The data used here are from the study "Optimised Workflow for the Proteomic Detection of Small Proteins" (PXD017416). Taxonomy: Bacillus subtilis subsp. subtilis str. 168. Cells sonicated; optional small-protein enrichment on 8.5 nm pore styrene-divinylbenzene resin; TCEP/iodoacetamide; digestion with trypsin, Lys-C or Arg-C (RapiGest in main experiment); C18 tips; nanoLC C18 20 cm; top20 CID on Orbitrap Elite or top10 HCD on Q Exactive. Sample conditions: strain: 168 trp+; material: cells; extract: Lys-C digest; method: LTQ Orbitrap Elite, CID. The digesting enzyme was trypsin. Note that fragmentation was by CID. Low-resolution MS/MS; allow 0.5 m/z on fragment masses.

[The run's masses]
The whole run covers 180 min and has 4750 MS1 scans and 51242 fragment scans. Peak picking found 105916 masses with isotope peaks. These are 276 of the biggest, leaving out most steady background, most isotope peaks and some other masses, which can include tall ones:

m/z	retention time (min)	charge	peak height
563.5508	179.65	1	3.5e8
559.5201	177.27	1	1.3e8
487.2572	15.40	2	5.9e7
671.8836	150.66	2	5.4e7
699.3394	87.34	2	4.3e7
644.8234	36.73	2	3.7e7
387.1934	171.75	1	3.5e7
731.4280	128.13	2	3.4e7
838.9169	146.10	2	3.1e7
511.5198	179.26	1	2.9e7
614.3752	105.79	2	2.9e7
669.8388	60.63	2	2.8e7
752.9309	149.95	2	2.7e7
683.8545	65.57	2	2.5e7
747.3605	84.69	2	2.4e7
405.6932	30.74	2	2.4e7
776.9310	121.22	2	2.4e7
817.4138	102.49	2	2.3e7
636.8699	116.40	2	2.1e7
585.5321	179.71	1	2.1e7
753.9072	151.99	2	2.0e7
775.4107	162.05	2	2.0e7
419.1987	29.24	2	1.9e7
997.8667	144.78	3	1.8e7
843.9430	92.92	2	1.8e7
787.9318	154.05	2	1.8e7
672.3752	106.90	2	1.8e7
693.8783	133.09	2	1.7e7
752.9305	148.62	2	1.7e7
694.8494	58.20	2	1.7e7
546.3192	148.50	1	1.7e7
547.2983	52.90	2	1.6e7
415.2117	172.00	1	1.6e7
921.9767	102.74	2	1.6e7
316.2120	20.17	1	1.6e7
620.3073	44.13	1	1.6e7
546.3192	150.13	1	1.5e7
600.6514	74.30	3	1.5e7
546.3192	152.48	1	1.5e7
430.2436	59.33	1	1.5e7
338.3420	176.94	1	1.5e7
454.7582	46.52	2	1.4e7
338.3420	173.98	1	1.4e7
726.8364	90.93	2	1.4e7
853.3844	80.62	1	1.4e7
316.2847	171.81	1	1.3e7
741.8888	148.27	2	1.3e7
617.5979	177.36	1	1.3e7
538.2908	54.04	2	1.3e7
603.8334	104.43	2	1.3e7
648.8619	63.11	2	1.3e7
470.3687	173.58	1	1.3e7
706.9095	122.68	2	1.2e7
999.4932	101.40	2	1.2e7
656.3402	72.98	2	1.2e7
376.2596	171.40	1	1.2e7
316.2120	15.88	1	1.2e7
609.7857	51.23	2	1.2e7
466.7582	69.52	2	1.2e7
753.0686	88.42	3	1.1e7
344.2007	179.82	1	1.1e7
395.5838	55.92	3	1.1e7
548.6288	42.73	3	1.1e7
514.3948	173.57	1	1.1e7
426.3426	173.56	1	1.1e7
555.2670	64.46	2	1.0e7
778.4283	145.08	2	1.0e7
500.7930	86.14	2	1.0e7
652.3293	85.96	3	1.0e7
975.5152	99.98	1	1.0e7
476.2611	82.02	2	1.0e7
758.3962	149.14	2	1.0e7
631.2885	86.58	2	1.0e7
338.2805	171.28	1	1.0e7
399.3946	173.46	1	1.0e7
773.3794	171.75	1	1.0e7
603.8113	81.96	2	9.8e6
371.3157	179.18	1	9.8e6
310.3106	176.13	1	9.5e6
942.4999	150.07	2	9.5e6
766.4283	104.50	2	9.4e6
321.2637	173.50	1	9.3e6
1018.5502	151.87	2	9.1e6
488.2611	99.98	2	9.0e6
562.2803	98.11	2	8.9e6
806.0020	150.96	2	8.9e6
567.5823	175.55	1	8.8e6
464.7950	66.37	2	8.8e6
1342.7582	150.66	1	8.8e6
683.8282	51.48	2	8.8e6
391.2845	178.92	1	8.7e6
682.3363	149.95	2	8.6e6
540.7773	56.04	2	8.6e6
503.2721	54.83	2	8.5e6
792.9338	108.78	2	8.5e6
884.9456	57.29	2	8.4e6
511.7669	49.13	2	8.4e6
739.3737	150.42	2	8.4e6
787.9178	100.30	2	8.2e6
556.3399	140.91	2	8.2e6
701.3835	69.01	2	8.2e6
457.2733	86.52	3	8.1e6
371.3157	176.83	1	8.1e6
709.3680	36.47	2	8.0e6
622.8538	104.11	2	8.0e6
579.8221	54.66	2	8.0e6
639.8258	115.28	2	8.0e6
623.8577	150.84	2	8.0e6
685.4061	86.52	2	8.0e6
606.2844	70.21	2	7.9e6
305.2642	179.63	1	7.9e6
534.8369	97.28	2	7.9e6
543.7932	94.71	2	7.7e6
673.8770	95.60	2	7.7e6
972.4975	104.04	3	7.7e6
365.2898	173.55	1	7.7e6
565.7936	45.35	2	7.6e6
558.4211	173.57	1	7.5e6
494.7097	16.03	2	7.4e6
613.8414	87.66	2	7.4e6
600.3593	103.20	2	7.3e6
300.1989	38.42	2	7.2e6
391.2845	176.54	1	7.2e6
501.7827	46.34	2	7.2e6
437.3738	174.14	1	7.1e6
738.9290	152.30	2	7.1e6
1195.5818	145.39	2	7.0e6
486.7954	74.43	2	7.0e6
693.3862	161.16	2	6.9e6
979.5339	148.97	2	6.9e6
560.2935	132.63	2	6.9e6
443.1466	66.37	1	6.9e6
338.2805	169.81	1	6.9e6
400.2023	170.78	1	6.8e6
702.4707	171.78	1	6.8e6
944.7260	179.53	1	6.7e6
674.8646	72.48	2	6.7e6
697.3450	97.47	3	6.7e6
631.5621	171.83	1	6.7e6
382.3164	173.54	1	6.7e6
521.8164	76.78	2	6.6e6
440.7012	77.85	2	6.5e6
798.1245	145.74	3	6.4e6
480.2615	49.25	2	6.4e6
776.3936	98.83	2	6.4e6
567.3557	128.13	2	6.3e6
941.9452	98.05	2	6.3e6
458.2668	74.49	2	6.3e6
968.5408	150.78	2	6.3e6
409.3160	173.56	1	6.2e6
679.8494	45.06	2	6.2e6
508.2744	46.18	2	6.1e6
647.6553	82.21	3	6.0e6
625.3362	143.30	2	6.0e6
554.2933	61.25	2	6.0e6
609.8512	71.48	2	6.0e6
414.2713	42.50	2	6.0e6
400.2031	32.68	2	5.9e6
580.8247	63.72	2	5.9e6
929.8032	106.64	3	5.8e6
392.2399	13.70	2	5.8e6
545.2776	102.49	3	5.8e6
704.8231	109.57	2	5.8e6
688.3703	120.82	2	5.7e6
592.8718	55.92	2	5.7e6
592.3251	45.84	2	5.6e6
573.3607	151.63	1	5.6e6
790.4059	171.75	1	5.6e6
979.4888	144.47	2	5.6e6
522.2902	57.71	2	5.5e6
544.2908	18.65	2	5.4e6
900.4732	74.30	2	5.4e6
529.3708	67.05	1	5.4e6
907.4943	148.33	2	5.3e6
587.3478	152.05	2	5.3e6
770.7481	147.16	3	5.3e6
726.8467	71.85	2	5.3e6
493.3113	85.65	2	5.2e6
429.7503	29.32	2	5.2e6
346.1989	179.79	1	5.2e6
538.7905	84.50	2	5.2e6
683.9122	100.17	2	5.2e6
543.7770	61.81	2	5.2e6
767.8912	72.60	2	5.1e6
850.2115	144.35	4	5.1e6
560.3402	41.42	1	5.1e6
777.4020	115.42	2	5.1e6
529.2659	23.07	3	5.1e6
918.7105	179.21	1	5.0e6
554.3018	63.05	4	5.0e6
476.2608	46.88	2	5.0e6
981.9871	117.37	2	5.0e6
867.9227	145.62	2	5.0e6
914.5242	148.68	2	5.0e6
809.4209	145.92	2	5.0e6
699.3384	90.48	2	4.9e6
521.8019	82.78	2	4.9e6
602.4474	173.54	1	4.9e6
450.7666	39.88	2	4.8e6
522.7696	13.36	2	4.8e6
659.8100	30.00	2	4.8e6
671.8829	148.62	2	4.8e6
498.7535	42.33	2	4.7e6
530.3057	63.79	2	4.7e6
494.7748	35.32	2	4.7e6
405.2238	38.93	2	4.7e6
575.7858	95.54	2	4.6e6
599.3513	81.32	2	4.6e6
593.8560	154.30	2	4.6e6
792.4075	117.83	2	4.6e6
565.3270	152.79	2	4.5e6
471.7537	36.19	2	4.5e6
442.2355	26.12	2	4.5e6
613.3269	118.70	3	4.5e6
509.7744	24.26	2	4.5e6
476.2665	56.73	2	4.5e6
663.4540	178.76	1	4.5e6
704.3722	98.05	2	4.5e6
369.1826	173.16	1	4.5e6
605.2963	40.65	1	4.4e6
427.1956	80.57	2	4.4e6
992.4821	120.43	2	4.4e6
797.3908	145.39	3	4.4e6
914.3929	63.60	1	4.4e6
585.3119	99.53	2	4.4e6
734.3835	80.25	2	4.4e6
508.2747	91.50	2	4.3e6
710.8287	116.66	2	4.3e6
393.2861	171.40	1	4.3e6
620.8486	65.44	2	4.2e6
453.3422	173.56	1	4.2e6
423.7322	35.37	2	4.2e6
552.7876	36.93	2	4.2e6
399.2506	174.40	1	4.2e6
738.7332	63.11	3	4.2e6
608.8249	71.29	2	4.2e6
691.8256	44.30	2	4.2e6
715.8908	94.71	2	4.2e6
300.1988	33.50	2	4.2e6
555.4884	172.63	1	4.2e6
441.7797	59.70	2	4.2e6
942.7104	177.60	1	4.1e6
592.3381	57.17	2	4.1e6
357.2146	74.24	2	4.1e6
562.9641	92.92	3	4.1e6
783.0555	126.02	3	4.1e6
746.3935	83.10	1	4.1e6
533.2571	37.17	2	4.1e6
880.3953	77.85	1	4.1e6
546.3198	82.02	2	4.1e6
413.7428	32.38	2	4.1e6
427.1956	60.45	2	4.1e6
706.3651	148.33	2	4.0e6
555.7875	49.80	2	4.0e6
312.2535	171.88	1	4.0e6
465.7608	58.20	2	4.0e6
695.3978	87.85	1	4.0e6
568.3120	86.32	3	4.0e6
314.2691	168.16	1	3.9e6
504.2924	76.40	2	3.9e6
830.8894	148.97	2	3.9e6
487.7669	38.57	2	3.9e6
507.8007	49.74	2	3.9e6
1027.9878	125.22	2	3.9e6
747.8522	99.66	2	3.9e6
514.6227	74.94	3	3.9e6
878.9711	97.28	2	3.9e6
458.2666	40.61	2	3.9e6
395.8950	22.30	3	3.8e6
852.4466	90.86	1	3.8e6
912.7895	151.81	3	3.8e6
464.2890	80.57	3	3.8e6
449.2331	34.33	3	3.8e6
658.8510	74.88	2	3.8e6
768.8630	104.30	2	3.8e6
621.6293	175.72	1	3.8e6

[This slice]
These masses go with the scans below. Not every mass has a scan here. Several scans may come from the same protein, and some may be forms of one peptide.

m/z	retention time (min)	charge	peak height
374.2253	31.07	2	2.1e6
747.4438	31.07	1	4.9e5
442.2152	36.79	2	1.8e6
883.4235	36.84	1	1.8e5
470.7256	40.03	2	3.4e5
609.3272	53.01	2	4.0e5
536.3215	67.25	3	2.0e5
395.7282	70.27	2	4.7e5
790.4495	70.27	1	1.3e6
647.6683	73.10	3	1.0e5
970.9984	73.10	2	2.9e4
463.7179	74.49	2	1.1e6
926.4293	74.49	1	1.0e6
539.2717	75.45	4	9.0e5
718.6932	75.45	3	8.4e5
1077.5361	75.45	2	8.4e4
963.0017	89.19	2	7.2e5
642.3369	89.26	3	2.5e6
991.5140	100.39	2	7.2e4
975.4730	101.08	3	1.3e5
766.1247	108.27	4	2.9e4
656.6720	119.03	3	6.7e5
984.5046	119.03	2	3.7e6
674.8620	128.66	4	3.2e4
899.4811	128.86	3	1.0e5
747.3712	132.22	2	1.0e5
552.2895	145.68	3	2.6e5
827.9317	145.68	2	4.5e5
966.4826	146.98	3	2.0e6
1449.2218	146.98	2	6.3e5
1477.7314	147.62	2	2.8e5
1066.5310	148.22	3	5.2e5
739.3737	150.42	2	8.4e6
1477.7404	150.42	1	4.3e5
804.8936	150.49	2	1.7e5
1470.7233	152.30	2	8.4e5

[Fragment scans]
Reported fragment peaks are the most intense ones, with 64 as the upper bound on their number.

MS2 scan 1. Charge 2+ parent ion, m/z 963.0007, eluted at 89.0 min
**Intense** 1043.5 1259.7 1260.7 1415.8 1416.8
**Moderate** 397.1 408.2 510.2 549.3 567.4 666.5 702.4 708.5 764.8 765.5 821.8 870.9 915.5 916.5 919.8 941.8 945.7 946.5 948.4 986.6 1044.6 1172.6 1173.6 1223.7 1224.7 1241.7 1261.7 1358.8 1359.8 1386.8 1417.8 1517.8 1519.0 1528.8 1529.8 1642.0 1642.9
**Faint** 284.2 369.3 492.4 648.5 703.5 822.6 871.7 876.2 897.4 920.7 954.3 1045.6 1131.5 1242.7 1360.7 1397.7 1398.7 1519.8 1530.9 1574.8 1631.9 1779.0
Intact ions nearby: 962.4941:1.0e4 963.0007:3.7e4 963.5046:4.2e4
Fragment ions: y4 408.2; y6 702.4; y8 915.5; y9 986.6; y10 1043.5; y11 1172.6; y12 1259.7; y13 1358.8; y14 1415.8; y14^2 708.5; y15 1528.8; y15^2 764.8; y16 1642.0; y16^2 821.8; y17^2 870.9; y18^2 919.8; b3 284.2; b4 397.1; b6 567.4; b7 666.5; b13 1223.7; b14 1386.8; b15 1517.8; b16 1574.8; b17 1631.9; b18 1779.0; y8-H2O 897.4; y12-H2O 1241.7; y14-H2O 1397.7; b5-H2O 492.4; b6-H2O 549.3; b7-H2O 648.5; a4 369.3; prec-H2O^2 954.3; y6+i 703.5; y8+i 916.5; y10+i 1044.6; y11+i 1173.6; b13+i 1224.7; y12+i 1260.7; y14+i 1416.8; y15+i 1529.8; y16+i 1642.9
Rank 1: SPVILGVSEGAGRYMGGFK [very strong, 99%]
Protein: Probable fructose-bisphosphate aldolase (fbaA, P13243)

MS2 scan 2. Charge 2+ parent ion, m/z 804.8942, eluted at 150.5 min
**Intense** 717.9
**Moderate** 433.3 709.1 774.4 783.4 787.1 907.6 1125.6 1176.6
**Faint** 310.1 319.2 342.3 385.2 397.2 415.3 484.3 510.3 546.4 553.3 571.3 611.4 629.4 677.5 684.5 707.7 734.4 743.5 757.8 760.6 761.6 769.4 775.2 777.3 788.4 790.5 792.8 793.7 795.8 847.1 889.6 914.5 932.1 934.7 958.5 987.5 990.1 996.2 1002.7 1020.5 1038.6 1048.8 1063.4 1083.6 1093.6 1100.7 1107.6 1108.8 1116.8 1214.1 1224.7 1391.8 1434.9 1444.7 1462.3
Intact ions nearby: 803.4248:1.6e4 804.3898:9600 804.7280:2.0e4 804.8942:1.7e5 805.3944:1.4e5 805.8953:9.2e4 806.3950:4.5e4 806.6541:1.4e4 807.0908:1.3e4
Fragment ions: y3 319.2; y4 433.3; y5 546.4; y6 677.5; y8 907.6; y9 1038.6; y10 1125.6; y11 1224.7; y13 1434.9; y13^2 717.9; b3 385.2; b4 484.3; b5 571.3; b9 1063.4; b10 1176.6; b12 1391.8; y4-H2O 415.3; y7-H2O 788.4; y8-H2O 889.6; y9-H2O 1020.5; y10-H2O 1107.6; y13-H2O^2 709.1; b5-H2O 553.3; b6-H2O 684.5; b8-H2O 914.5; b13-H2O 1444.7
Rank 1: [Carbamyl]-MPLVSMTEMLNTAK [strong, 90%]
Protein: Probable fructose-bisphosphate aldolase (fbaA, P13243)

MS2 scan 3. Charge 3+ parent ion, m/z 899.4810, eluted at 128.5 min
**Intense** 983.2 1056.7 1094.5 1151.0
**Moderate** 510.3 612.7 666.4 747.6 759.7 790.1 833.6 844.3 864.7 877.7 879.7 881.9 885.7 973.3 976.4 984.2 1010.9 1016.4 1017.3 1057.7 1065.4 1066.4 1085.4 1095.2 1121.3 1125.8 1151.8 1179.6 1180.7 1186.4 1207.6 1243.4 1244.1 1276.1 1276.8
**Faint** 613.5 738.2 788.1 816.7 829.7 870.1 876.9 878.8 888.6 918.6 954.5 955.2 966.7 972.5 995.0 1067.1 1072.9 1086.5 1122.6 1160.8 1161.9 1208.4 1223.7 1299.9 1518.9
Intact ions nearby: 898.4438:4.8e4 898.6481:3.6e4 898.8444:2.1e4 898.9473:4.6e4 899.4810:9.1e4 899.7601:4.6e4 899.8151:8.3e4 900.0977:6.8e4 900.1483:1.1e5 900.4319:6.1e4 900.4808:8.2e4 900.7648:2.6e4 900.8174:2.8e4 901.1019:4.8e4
Relative to scan 1, the neutral mass is about 771.43 Da heavier. Shared peaks include that scan's b7 and b13. Shifted by that mass, divided by the ion's charge: that scan's y4 to 1179.6 (y11 here), y14^2 to 1094.5 (y21^2 here), y15^2 to 1151.0 (y22^2 here), y16^2 to 1207.6 (y23^2 here).
Fragment ions: y7 747.6; y8 918.6; y10 1122.6; y11 1179.6; y15^2 844.3; y16^2 879.7; y18^2 972.5; y19^2 1016.4; y21^2 1094.5; y22^2 1151.0; y23^2 1207.6; b5 510.3; b7 666.4; b13 1223.7; b13^2 612.7; b15^2 759.7; b16^2 788.1; b17^2 816.7; b23^2 1160.8; b25^2 1276.1; y11-H2O 1161.9; y20-H2O^2 1056.7; b19-H2O^2 966.7; b23-H2O^2 1151.8; b9-H2O or y25-H2O^3 864.7; y11+i 1180.7
Rank 1: SPVILGVSEGAGRYMGGFK[Carbamyl]TVVAMVK [strong, 85%]; alternatively something else [very weak, 15%]
Protein: Probable fructose-bisphosphate aldolase (fbaA, P13243)

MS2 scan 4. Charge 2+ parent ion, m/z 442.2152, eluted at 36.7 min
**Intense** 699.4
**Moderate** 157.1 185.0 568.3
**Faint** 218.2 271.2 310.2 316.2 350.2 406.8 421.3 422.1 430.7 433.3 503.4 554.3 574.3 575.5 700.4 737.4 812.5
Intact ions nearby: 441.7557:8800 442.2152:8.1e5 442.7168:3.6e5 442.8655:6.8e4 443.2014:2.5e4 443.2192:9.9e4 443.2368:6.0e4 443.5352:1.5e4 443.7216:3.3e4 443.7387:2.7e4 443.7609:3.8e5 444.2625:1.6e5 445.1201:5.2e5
Fragment ions: y2 310.2; y4 568.3; y5 699.4; y5^2 350.2; y6^2 406.8; b2 185.0; b3 316.2; b5 574.3; b6 737.4; y3-H2O 421.3; a2 157.1; prec-H2O^2 433.3; b5+i 575.5; y5+i 700.4
Rank 1: ALMEEYK [very strong, 99%]
Protein: Probable fructose-bisphosphate aldolase (fbaA, P13243)

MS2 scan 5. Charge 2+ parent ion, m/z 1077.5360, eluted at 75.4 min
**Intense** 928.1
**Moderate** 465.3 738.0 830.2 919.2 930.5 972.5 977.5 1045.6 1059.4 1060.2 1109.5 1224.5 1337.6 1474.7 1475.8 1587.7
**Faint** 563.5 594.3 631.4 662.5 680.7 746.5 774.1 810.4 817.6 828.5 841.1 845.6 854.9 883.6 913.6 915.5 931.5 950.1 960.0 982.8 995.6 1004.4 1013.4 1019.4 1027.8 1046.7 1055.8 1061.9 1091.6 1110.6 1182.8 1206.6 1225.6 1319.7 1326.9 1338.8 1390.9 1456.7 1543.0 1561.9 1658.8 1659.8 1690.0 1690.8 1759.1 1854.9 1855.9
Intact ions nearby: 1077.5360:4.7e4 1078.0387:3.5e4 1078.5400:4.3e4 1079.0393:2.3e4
Fragment ions: y4 465.3; y5 594.3; y7 828.5; y8 915.5; y9 972.5; y10 1109.5; y11 1224.5; y12 1337.6; y13 1474.7; y13^2 738.0; y14 1587.7; y15 1658.8; y15^2 830.2; y17 1854.9; y17^2 928.1; y18^2 977.5; b8 817.6; b9 930.5; b10 1045.6; b11 1182.8; b16 1690.0; y7-H2O 810.4; y10-H2O 1091.6; y11-H2O 1206.6; y12-H2O 1319.7; y13-H2O 1456.7; y17-H2O^2 919.2; b7-H2O 662.5; b9-NH3 913.6; b10-H2O 1027.8; b9+i 931.5; b10+i 1046.7; y10+i 1110.6; y11+i 1225.6; y13+i 1475.8; y15+i 1659.8; b16+i 1690.8; y17+i 1855.9
Rank 1: VTVPVAIHLDHGSSFESC[Carbamidomethyl]AK [very strong, 99%]
Protein: Probable fructose-bisphosphate aldolase (fbaA, P13243)

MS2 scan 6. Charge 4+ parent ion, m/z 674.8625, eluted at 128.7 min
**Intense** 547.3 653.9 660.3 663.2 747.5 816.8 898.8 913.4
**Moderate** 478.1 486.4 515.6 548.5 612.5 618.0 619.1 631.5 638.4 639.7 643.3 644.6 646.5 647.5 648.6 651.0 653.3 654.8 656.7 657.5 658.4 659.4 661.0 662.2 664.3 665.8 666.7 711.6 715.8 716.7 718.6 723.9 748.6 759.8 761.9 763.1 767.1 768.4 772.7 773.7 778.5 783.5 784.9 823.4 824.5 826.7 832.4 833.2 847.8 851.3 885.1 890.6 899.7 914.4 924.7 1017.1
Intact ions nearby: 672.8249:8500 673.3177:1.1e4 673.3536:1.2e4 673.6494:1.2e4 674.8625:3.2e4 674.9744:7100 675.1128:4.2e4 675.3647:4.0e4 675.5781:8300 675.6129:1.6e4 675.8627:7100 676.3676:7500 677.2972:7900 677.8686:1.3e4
Fragment ions: y5 547.3; y6 646.5; y7 747.5; b13^2 612.5; b15^2 759.8; b17^2 816.8; y5+i 548.5; y6+i 647.5; y7+i 748.6
Rank 1: SPVILGVSEGAGRYMGGFK[Carbamyl]TVVAMVK [weak, 40%]; alternatively something else [weak, 60%]
Protein: Probable fructose-bisphosphate aldolase (fbaA, P13243), if the peptide is right

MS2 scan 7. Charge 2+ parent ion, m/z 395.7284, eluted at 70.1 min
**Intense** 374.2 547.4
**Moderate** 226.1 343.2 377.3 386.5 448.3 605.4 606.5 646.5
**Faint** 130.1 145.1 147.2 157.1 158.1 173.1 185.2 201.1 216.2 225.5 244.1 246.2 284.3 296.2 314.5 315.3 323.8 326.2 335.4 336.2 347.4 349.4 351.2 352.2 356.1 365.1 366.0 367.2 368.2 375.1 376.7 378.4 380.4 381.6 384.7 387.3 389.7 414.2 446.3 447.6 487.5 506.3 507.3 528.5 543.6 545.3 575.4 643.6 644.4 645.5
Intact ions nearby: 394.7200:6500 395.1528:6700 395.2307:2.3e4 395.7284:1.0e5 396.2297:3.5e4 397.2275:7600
Fragment ions: y1 147.2; y2 246.2; y3 377.3; y4 448.3; y5 547.4; y6 646.5; y6^2 323.8; b1 145.1; b2 244.1; b3 343.2; b4 414.2; b5 545.3; b6 644.4; b2-H2O 226.1; b3-NH3 326.2; a3 315.3; b6+i 645.5
Rank 1: [Carbamyl]-TVVAMVK [strong, 85%]; alternatively something else [very weak, 15%]
Protein: Probable fructose-bisphosphate aldolase (fbaA, P13243)

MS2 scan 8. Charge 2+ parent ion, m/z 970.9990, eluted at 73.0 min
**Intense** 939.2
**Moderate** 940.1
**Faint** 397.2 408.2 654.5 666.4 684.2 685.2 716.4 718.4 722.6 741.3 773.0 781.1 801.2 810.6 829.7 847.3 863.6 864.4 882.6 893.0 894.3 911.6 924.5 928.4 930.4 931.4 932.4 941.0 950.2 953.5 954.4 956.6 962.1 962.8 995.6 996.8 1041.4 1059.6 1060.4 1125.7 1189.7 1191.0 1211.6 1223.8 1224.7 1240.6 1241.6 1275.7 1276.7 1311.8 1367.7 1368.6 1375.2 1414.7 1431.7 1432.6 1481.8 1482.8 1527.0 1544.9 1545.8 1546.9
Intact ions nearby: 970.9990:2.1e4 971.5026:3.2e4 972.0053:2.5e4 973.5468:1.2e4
Relative to scan 1, the neutral mass is about 16.00 Da heavier. Recurring here: that scan's b7 and b13. Shifted by that mass, divided by the ion's charge: that scan's y10 to 1059.6, y12 to 1275.7, y14 to 1431.7, y14^2 to 716.4, y15 to 1544.9.
Fragment ions: y10 1059.6; y12 1275.7; y14 1431.7; y14^2 716.4; y15 1544.9; y15^2 773.0; b7 666.4; b10 939.2; b13 1223.8; b9-H2O 864.4; prec-H2O^2 962.1; b10+i 940.1; y10+i 1060.4; b13+i 1224.7; y12+i 1276.7; y14+i 1432.6; y15+i 1545.8
Rank 1: SPVILGVSEGAGRYM[Oxidation]GGFK [very strong, 99%]
Protein: Probable fructose-bisphosphate aldolase (fbaA, P13243)

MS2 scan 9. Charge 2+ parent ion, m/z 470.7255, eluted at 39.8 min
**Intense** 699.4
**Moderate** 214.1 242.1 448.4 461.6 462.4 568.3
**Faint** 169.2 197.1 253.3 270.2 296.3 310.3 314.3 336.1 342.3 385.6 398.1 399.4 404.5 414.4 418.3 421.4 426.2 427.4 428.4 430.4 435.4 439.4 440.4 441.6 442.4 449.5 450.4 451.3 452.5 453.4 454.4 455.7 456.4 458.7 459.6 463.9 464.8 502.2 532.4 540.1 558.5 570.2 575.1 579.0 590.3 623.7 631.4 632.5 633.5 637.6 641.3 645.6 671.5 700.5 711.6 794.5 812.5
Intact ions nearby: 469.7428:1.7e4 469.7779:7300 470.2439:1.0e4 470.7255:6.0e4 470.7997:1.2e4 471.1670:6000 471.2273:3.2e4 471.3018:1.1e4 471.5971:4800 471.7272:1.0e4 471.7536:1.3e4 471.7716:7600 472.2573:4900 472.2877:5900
Relative to scan 4, the neutral mass is about 57.02 Da heavier. The peaks in common include that scan's y2, y4 and y5. Shifted by that mass: that scan's b2 to 242.1, b5 to 631.4.
Fragment ions: y2 310.3; y3 439.4; y4 568.3; y5 699.4; y6 812.5; b2 242.1; b5 631.4; a2 214.1; prec-H2O^2 461.6; y5+i 700.5
Rank 1: [Carbamidomethyl]-ALMEEYK [moderate, 70%]; alternatively something else [very weak, 30%]
Protein: Probable fructose-bisphosphate aldolase (fbaA, P13243), if the peptide is right

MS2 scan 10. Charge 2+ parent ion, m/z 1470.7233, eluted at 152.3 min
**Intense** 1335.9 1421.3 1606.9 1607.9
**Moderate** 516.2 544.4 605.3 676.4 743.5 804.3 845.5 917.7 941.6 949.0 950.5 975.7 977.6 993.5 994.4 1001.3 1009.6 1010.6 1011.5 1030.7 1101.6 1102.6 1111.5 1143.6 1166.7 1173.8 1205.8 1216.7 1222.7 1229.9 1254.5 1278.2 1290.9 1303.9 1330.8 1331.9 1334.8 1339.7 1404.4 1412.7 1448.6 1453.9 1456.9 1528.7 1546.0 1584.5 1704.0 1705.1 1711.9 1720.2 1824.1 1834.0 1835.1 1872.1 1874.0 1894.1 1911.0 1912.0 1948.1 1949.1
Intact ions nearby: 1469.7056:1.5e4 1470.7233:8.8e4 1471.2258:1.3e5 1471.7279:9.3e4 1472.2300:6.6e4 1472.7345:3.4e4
Fragment ions: y5 605.3; y6 676.4; y8 917.7; y9 1030.7; y10 1101.6; y11 1229.9; y12 1330.8; y14 1606.9; y15 1720.2; y16 1834.0; y17 1948.1; y22^2 1254.5; y23^2 1303.9; b9 993.5; b12 1334.8; b15 1711.9; b17 1911.0; b9-H2O 975.7; b17-NH3 1894.1; y7 or y14^2 804.3; y12+i 1331.9; y14+i 1607.9; y16+i 1835.1
Rank 1: [Carbamyl]-GYAVGQFNLNNLEFTQAILQAAEEEK [moderate, 80%]; alternatively something else [very weak, 20%]
Protein: Probable fructose-bisphosphate aldolase (fbaA, P13243), if the peptide is right

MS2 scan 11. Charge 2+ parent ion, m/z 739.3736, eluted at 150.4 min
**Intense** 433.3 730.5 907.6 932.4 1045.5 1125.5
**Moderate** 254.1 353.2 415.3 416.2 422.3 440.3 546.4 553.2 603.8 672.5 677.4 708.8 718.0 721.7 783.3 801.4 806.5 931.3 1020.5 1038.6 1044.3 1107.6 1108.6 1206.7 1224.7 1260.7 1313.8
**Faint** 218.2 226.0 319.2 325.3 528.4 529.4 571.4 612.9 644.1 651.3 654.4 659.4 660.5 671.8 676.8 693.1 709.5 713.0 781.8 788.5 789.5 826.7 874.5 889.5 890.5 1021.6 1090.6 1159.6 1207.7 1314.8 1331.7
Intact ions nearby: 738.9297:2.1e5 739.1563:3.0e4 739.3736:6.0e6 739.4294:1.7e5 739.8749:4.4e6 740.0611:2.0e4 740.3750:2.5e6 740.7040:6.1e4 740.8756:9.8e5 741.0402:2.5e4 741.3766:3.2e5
Relative to scan 2, the neutral mass is about 131.04 Da lighter. Recurring here: scan 2's y3, y4, y5, y6, y8, y9, y10 and y11. Moved by the same mass: that scan's b3 to 254.1 (b2 here), b4 to 353.2 (b3 here), b5 to 440.3 (b4 here), b9 to 932.4 (b8 here), b10 to 1045.5 (b9 here).
Fragment ions: y2 218.2; y3 319.2; y4 433.3; y5 546.4; y6 677.4; y7 806.5; y8 907.6; y9 1038.6; y10 1125.5; y11 1224.7; y11^2 612.9; b2 254.1; b3 353.2; b4 440.3; b5 571.4; b6 672.5; b7 801.4; b8 932.4; b9 1045.5; b10 1159.6; b11 1260.7; b12 1331.7; y4-H2O 415.3; y5-H2O 528.4; y5-NH3 529.4; y6-H2O 659.4; y7-H2O 788.5; y7-NH3 789.5; y8-H2O 889.5; y9-H2O 1020.5; y11-H2O 1206.7; y11-H2O^2 603.8; b4-H2O 422.3; b5-H2O 553.2; b6-H2O 654.4; b12-H2O 1313.8; a3 325.3; prec-H2O^2 730.5; y9-H2O+i 1021.6
Rank 1: [Carbamyl]-PLVSMTEMLNTAK [strong, 90%]
Protein: Probable fructose-bisphosphate aldolase (fbaA, P13243)

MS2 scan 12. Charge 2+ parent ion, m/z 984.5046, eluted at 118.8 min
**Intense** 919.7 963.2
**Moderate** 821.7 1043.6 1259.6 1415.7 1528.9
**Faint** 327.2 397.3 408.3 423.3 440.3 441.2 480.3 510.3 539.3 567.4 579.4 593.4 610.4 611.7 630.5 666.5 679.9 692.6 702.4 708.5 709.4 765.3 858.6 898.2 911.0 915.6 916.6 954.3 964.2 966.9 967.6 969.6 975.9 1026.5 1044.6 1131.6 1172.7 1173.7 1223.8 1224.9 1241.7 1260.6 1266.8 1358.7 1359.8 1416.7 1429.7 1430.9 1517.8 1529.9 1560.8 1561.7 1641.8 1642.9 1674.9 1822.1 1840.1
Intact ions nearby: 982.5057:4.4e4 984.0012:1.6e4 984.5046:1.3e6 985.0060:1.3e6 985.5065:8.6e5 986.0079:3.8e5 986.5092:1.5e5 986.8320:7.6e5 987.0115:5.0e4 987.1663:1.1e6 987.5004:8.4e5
Relative to scan 1, this peptide measures about 43.01 Da heavier. Recurring here: that scan's y12, y13, y14, y14^2, y15, y15^2, y16^2 and y18^2. Shifted by that mass: scan 1's b3 to 327.2, b4 to 440.3, b6 to 610.4, b7 to 709.4, b13 to 1266.8.
Fragment ions: y4 408.3; y5 539.3; y6 702.4; y7 858.6; y8 915.6; y10 1043.6; y11 1172.7; y12 1259.6; y12^2 630.5; y13 1358.7; y13^2 679.9; y14 1415.7; y14^2 708.5; y15 1528.9; y15^2 765.3; y16^2 821.7; y18^2 919.7; b3 327.2; b4 440.3; b6 610.4; b7 709.4; b13 1266.8; b14 1429.7; b15 1560.8; b17 1674.9; b18 1822.1; y9-NH3 969.6; y10-NH3 1026.5; y12-H2O 1241.7; b4-NH3 423.3; b6-NH3 593.4; b4+i 441.2; y8+i 916.6; y10+i 1044.6; y11+i 1173.7; y12+i 1260.6; y13+i 1359.8; y14+i 1416.7; y15+i 1529.9; b15+i 1561.7
Rank 1: [Carbamyl]-SPVILGVSEGAGRYMGGFK [strong, 85%]; alternatively something else [very weak, 15%]
Protein: Probable fructose-bisphosphate aldolase (fbaA, P13243)

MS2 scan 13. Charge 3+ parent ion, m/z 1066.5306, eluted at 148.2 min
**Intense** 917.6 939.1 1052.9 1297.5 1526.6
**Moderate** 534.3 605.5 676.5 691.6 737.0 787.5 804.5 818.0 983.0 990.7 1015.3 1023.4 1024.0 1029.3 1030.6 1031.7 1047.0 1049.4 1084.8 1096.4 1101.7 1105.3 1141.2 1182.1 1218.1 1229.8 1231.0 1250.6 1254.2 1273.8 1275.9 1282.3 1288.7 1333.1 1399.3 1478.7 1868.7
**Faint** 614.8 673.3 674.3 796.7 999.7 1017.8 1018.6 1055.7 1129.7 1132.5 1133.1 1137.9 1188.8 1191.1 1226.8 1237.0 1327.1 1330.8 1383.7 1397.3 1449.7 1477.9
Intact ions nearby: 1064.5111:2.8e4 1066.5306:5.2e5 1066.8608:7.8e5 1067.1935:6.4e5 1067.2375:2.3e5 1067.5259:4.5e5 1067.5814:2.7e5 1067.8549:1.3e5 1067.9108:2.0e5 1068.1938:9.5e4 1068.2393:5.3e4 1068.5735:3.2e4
Fragment ions: y4 534.3; y5 605.5; y6 676.5; y8 917.6; y9 1030.6; y10 1101.7; y11 1229.8; y12 1330.8; y13 1477.9; y22^2 1254.2; y26^2 1449.7; b6 691.6; b11 1250.6; b13 1478.7; b14^2 796.7; b18^2 1049.4; b19^2 1084.8; b20^2 1141.2; b23^2 1297.5; b24^2 1333.1; b25^2 1397.3; b27^2 1526.6; b21-H2O^2 1188.8; b14-H2O^2 or y7-NH3 787.5; y9+i 1031.7; y11+i 1231.0
Rank 1: [Carbamyl]-EKGYAVGQFNLNNLEFTQAILQAAEEEK [moderate, 65%]; alternatively EK[Carbamyl]GYAVGQFNLNNLEFTQAILQAAEEEK [very weak, 10%]; alternatively something else [very weak, 25%]
Same sequence; the site is what is uncertain.
Protein: Probable fructose-bisphosphate aldolase (fbaA, P13243), if the peptide is right

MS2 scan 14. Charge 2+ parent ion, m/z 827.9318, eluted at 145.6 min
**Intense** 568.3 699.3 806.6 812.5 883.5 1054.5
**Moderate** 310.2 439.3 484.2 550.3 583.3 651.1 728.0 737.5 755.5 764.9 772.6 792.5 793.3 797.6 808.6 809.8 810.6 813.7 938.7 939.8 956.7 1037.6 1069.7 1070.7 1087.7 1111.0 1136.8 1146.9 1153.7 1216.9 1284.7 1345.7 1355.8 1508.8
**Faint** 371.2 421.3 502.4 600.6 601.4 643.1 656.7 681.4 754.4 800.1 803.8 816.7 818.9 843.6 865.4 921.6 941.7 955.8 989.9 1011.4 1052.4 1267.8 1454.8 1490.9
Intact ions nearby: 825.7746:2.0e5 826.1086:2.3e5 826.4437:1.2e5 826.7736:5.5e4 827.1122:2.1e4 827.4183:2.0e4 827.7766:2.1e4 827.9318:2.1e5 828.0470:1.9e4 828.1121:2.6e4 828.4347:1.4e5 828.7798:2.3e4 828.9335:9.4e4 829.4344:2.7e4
Relative to scan 4, this peptide measures about 771.43 Da heavier. The peaks in common include scan 4's y2, y4 and y5. Moved by the same mass: that scan's b2 to 956.7 (b9 here), b3 to 1087.7 (b10 here), b5 to 1345.7 (b12 here), b6 to 1508.8 (b13 here).
Fragment ions: y2 310.2; y3 439.3; y4 568.3; y5 699.3; y6 812.5; y7 883.5; y8 1054.5; y9 1153.7; y10 1284.7; y10^2 643.1; y11 1355.8; y12 1454.8; y12^2 728.0; b4 371.2; b5 502.4; b6 601.4; b7 772.6; b8 843.6; b9 956.7; b10 1087.7; b12 1345.7; b13 1508.8; y3-H2O 421.3; y4-H2O 550.3; y5-H2O 681.4; y8-NH3 1037.6; y10-NH3 1267.8; b5-H2O 484.2; b6-H2O 583.3; b7-H2O 754.4; b7-NH3 755.5; b9-H2O 938.7; b10-H2O 1069.7; b13-H2O 1490.9; prec-H2O^2 818.9
Rank 1: TVVAMVK[Carbamyl]ALMEEYK [strong, 90%]
Protein: Probable fructose-bisphosphate aldolase (fbaA, P13243)

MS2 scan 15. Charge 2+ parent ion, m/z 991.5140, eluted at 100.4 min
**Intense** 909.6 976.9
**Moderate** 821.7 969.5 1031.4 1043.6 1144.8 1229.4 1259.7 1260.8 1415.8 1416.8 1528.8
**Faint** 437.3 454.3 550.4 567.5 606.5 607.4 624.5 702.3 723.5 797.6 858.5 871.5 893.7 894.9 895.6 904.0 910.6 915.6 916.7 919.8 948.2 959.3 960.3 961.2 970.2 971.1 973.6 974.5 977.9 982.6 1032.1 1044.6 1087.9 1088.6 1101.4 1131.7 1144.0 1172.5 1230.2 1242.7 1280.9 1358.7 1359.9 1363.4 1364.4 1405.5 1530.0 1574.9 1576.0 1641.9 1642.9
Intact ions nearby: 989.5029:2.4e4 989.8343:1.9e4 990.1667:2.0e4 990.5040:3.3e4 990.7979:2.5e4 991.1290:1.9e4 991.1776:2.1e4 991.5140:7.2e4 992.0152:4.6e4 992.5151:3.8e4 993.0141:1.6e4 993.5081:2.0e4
Compared with scan 1, this peptide measures about 57.03 Da heavier. The peaks in common include that scan's y11, y12, y13, y14, y15, y16, y16^2 and y18^2. Moved by the same mass: that scan's b4 to 454.3, b6 to 624.5, b7 to 723.5, b13 to 1280.9, b15 to 1574.9.
Fragment ions: y6 702.3; y7 858.5; y8 915.6; y10 1043.6; y11 1172.5; y12 1259.7; y13 1358.7; y14 1415.8; y15 1528.8; y16 1641.9; y16^2 821.7; y18^2 919.8; b4 454.3; b5 567.5; b6 624.5; b7 723.5; b13 1280.9; b15 1574.9; y9-NH3 969.5; y12-NH3 1242.7; b6-H2O 606.5; b18-H2O^2 909.6; prec-H2O^2 982.6; y8+i 916.7; y10+i 1044.6; y12+i 1260.8; y13+i 1359.9; y14+i 1416.8; y15+i 1530.0; b15+i 1576.0; y16+i 1642.9
Rank 1: [Carbamidomethyl]-SPVILGVSEGAGRYMGGFK [weak, 60%]; alternatively something else [weak, 40%]
Protein: Probable fructose-bisphosphate aldolase (fbaA, P13243), if the peptide is right

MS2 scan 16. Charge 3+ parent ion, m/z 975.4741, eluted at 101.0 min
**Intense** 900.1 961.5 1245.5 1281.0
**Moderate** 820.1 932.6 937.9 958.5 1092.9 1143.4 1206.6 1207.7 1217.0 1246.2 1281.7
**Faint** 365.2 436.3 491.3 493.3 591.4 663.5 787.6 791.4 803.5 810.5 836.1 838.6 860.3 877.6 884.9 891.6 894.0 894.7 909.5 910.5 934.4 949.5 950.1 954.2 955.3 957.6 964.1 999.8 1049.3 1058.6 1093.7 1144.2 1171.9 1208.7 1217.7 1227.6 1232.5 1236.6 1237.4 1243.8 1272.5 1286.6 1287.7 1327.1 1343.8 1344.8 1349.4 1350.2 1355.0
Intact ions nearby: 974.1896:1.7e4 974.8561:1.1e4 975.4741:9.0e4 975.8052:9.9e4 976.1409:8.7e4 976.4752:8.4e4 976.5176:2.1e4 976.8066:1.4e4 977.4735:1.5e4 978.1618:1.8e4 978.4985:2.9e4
Fragment ions: y5 491.3; y11 1206.6; y12 1343.8; y15^2 820.1; y16^2 877.6; y18^2 999.8; y19^2 1049.3; y20^2 1092.9; y21^2 1143.4; y22^2 1217.0; y23^2 1245.5; y24^2 1281.0; y25^2 1349.4; y25^3 900.1; y26^3 937.9; b3 365.2; b4 436.3; b5 493.3; b10 1058.6; b12 1286.6; b15^2 791.4; b16^2 860.3; b22^2 1217.7; b9-H2O 909.5; b9-H2O+i 910.5; y11+i 1207.7; b12+i 1287.7
Rank 1: [Carbamyl]-AIHAGFTSVMIDASHHPFEENVATTAK [moderate, 80%]; alternatively something else [very weak, 20%]
Protein: Probable fructose-bisphosphate aldolase (fbaA, P13243), if the peptide is right

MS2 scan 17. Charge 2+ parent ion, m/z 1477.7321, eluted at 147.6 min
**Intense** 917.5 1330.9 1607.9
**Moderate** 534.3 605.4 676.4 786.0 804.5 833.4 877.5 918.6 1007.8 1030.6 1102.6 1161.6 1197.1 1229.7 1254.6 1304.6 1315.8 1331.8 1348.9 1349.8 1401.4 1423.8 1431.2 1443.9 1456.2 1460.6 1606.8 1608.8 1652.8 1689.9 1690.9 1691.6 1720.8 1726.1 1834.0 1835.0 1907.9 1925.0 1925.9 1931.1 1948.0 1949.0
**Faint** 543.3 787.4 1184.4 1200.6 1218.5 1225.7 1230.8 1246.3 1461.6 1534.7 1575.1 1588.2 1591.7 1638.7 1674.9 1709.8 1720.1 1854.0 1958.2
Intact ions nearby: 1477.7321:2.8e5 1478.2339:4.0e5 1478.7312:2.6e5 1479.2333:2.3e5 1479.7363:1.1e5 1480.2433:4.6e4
Fragment ions: y4 534.3; y5 605.4; y6 676.4; y7 804.5; y8 917.5; y9 1030.6; y11 1229.7; y12 1330.9; y14 1606.8; y15 1720.1; y16 1834.0; y17 1948.0; y20^2 1161.6; y21^2 1225.7; b12 1348.9; b16 1854.0; b17 1925.0; y7-NH3 787.4; y17-NH3 1931.1; b8-NH3 877.5; b11-NH3 1218.5; b14-NH3 1607.9; b17-NH3 1907.9; y8+i 918.6; y11+i 1230.8; y12+i 1331.8; b12+i 1349.8; b14-NH3+i 1608.8; y16+i 1835.0; b17+i 1925.9; y17+i 1949.0
Rank 1: [Carbamidomethyl]-GYAVGQFNLNNLEFTQAILQAAEEEK [weak, 60%]; alternatively something else [weak, 40%]
Protein: Probable fructose-bisphosphate aldolase (fbaA, P13243), if the peptide is right

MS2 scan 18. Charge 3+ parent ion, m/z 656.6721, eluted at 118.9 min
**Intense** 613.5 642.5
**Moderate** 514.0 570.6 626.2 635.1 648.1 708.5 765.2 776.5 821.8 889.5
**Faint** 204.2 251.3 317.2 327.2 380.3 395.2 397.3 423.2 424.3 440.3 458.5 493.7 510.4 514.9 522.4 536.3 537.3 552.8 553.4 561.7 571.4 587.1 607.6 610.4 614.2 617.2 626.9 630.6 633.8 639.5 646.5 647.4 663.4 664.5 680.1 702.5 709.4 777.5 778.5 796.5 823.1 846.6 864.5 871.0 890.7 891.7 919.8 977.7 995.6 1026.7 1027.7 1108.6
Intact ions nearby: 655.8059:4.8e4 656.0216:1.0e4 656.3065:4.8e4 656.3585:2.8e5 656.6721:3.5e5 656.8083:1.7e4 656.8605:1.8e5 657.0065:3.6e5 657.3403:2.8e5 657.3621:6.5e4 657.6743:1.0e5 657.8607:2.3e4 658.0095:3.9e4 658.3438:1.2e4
The same neutral mass as scan 12, in a different charge state and at about the same time. The peaks in common include that scan's b6, y6, y12^2, y13^2, y14^2, y15^2, y16^2 and y18^2.
Fragment ions: y6 702.5; y11^2 587.1; y12^2 630.6; y13^2 680.1; y14^2 708.5; y15^2 765.2; y16^2 821.8; y17^2 871.0; y18^2 919.8; y18^3 613.5; b3 327.2; b4 440.3; b5 553.4; b6 610.4; b13^2 633.8; b5-NH3 536.3; b5-NH3+i 537.3
Rank 1: [Carbamyl]-SPVILGVSEGAGRYMGGFK [strong, 85%]; alternatively something else [very weak, 15%]
Protein: Probable fructose-bisphosphate aldolase (fbaA, P13243)

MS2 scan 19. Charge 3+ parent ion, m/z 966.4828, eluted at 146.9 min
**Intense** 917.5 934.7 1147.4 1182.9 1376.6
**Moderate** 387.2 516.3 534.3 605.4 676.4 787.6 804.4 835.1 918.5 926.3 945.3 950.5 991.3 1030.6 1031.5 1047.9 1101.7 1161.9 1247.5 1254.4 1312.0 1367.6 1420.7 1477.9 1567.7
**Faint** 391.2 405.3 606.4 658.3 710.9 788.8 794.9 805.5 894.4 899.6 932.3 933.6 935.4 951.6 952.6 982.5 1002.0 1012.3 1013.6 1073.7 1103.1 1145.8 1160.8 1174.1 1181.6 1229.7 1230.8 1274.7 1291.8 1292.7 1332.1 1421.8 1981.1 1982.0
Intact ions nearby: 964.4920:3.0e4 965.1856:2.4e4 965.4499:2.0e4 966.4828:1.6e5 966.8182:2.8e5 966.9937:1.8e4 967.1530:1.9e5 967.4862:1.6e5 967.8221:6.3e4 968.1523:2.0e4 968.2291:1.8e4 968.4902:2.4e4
Fragment ions: y3 405.3; y4 534.3; y5 605.4; y6 676.4; y7 804.4; y8 917.5; y9 1030.6; y10 1101.7; y11 1229.7; y13 1477.9; y20^2 1161.9; y22^2 1254.4; b4 391.2; b9 950.5; b12 1291.8; b13^2 710.9; b14 1567.7; b15^2 835.1; b17^2 934.7; b18 1981.1; b18^2 991.3; b19^2 1047.9; b21^2 1147.4; b22^2 1182.9; b23^2 1247.5; b24^2 1312.0; b25^2 1376.6; y3-H2O 387.2; y4-H2O 516.3; y6-H2O 658.3; y9-NH3 1013.6; y14-H2O^2 794.9; b9-NH3 933.6; b11-H2O 1160.8; b12-NH3 1274.7; b13 or y25^2 1420.7; y5+i 606.4; y7+i 805.5; y8+i 918.5; b9+i 951.6; y9+i 1031.5; b12+i 1292.7; b18+i 1982.0
Rank 1: GYAVGQFNLNNLEFTQAILQAAEEEK [very strong, 99%]
Protein: Probable fructose-bisphosphate aldolase (fbaA, P13243)

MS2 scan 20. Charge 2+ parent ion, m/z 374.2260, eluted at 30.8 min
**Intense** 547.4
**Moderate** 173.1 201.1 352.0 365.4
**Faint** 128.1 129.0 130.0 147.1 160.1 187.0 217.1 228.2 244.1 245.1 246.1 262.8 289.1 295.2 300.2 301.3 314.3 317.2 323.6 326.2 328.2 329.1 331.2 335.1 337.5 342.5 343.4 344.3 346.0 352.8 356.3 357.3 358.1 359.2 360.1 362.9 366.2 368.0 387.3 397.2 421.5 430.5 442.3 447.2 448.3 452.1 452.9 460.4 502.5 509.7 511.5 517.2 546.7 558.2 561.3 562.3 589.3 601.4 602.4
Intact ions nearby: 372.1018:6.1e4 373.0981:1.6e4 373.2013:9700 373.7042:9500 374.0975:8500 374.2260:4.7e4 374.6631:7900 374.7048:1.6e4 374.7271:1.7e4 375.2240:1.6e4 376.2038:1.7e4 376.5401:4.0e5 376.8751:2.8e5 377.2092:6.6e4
Relative to scan 7, the neutral mass is about 43.00 Da lighter. Shared peaks include scan 7's y4 and y5. Moved by the same mass: that scan's b2 to 201.1, b3 to 300.2.
Fragment ions: y4 448.3; y5 547.4; b2 201.1; b3 300.2; a2 173.1; prec-H2O^2 365.4
Rank 1: TVVAMVK [strong, 95%]
Protein: Probable fructose-bisphosphate aldolase (fbaA, P13243)

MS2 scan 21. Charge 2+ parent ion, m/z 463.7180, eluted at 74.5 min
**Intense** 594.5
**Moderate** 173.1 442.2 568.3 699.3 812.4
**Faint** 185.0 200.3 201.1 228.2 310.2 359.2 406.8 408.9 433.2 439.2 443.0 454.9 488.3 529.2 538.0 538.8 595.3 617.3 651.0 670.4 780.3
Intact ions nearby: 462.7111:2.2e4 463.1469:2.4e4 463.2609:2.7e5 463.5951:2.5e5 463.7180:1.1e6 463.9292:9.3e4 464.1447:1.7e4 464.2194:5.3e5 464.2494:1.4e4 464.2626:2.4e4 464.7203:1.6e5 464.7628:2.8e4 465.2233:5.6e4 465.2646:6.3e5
Compared with scan 4, the neutral mass is about 43.01 Da heavier. Shared peaks include scan 4's y2, y4, y5 and y6^2. Shifted by that mass: that scan's b2 to 228.2, b3 to 359.2, b5 to 617.3, b6 to 780.3.
Fragment ions: y2 310.2; y3 439.2; y4 568.3; y5 699.3; y6 812.4; y6^2 406.8; b2 228.2; b3 359.2; b5 617.3; b6 780.3; prec-H2O^2 454.9
Rank 1: [Carbamyl]-ALMEEYK [strong, 85%]; alternatively something else [very weak, 15%]
Protein: Probable fructose-bisphosphate aldolase (fbaA, P13243)

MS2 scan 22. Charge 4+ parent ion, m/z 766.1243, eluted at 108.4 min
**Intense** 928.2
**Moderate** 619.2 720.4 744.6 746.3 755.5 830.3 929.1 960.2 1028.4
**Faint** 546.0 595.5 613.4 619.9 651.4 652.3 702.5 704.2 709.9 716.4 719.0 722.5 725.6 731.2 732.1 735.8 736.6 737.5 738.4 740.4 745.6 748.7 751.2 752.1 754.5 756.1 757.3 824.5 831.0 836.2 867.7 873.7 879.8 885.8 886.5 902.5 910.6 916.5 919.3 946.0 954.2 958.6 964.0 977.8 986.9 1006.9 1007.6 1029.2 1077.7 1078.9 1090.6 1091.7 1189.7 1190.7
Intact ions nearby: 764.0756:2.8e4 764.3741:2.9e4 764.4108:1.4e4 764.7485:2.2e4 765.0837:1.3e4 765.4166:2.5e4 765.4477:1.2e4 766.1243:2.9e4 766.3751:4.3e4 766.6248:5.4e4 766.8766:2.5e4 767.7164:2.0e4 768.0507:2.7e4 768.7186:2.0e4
Fragment ions: y15^2 830.3; y17^2 928.2; y17^3 619.2; y19^2 1028.4
Rank 1: [Carbamyl]-ALMEEYKVTVPVAIHLDHGSSFESC[Carbamidomethyl]AK [weak, 50%]; alternatively ALMEEYK[Carbamyl]VTVPVAIHLDHGSSFESC[Carbamidomethyl]AK [weak, 40%]; alternatively something else [very weak, 10%]
Same sequence; the site is what is uncertain.
Protein: Probable fructose-bisphosphate aldolase (fbaA, P13243)

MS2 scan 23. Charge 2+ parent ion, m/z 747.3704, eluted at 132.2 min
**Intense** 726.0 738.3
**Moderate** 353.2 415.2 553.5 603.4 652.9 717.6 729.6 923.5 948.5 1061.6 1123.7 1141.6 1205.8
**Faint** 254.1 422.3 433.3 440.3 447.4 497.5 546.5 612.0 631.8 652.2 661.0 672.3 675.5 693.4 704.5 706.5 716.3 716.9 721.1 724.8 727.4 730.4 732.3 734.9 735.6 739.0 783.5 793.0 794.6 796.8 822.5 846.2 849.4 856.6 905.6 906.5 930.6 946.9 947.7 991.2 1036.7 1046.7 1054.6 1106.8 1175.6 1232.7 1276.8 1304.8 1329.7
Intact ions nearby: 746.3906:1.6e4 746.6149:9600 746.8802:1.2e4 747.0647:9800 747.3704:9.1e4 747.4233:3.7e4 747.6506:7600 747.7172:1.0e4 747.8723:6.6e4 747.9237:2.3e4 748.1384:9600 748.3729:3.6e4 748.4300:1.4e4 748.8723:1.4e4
Against scan 11, this peptide measures about 15.99 Da heavier. Shared peaks include that scan's b2, b3, b4, b6, y4 and y5. Moved by the same mass: scan 11's b8 to 948.5, b9 to 1061.6, b10 to 1175.6, b11 to 1276.8, y6 to 693.4.
Fragment ions: y4 433.3; y5 546.5; y6 693.4; y7 822.5; y8 923.5; y9 1054.6; y10 1141.6; b2 254.1; b3 353.2; b4 440.3; b6 672.3; b8 948.5; b9 1061.6; b10 1175.6; b11 1276.8; y4-H2O 415.2; y6-H2O 675.5; b4-H2O 422.3; b7-H2O 783.5; b8-H2O 930.6; b12-H2O 1329.7; prec-H2O^2 738.3
Rank 1: [Carbamyl]-PLVSMTEM[Oxidation]LNTAK [strong, 90%]
Protein: Probable fructose-bisphosphate aldolase (fbaA, P13243)

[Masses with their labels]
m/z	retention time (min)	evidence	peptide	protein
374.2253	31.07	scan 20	TVVAMVK	fbaA
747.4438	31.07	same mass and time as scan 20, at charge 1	TVVAMVK	fbaA
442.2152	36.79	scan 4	ALMEEYK	fbaA
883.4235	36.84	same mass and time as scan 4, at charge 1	ALMEEYK	fbaA
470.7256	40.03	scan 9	[Carbamidomethyl]-ALMEEYK (uncertain)	fbaA, if the peptide is right
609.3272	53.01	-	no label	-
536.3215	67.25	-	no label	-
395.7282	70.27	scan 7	[Carbamyl]-TVVAMVK	fbaA
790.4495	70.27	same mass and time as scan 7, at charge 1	[Carbamyl]-TVVAMVK	fbaA
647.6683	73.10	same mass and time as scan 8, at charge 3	SPVILGVSEGAGRYM[Oxidation]GGFK	fbaA
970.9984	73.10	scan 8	SPVILGVSEGAGRYM[Oxidation]GGFK	fbaA
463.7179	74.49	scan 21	[Carbamyl]-ALMEEYK	fbaA
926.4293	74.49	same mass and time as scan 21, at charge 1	[Carbamyl]-ALMEEYK	fbaA
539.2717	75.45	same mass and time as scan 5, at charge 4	VTVPVAIHLDHGSSFESC[Carbamidomethyl]AK	fbaA
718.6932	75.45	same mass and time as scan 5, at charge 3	VTVPVAIHLDHGSSFESC[Carbamidomethyl]AK	fbaA
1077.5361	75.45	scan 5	VTVPVAIHLDHGSSFESC[Carbamidomethyl]AK	fbaA
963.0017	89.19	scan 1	SPVILGVSEGAGRYMGGFK	fbaA
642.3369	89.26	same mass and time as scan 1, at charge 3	SPVILGVSEGAGRYMGGFK	fbaA
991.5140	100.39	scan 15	[Carbamidomethyl]-SPVILGVSEGAGRYMGGFK (uncertain)	fbaA, if the peptide is right
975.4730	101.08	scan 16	[Carbamyl]-AIHAGFTSVMIDASHHPFEENVATTAK (uncertain)	fbaA, if the peptide is right
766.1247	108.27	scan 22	[Carbamyl]-ALMEEYKVTVPVAIHLDHGSSFESC[Carbamidomethyl]AK (site uncertain)	fbaA
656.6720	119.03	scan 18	[Carbamyl]-SPVILGVSEGAGRYMGGFK	fbaA
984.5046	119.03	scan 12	[Carbamyl]-SPVILGVSEGAGRYMGGFK	fbaA
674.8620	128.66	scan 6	SPVILGVSEGAGRYMGGFK[Carbamyl]TVVAMVK (only a guess)	fbaA, if the peptide is right
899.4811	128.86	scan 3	SPVILGVSEGAGRYMGGFK[Carbamyl]TVVAMVK	fbaA
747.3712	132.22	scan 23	[Carbamyl]-PLVSMTEM[Oxidation]LNTAK	fbaA
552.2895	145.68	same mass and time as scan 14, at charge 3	TVVAMVK[Carbamyl]ALMEEYK	fbaA
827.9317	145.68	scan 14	TVVAMVK[Carbamyl]ALMEEYK	fbaA
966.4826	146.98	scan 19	GYAVGQFNLNNLEFTQAILQAAEEEK	fbaA
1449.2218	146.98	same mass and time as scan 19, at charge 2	GYAVGQFNLNNLEFTQAILQAAEEEK	fbaA
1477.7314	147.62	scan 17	[Carbamidomethyl]-GYAVGQFNLNNLEFTQAILQAAEEEK (uncertain)	fbaA, if the peptide is right
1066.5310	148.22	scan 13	[Carbamyl]-EKGYAVGQFNLNNLEFTQAILQAAEEEK (uncertain)	fbaA, if the peptide is right
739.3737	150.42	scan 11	[Carbamyl]-PLVSMTEMLNTAK	fbaA
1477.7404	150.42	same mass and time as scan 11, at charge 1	[Carbamyl]-PLVSMTEMLNTAK	fbaA
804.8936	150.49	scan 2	[Carbamyl]-MPLVSMTEMLNTAK	fbaA
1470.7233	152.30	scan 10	[Carbamyl]-GYAVGQFNLNNLEFTQAILQAAEEEK (uncertain)	fbaA, if the peptide is right

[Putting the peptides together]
- Scans 1, 2, 3, 4, 5, 7, 8, 11, 12, 14, 18, 19, 20, 21, 22 and 23: 10 peptides of Probable fructose-bisphosphate aldolase (fbaA, P13243). These scans cover residues 1-14 and 17-95 of its 285 residues. Scans 6, 9, 10, 13, 15, 16 and 17 may belong here too.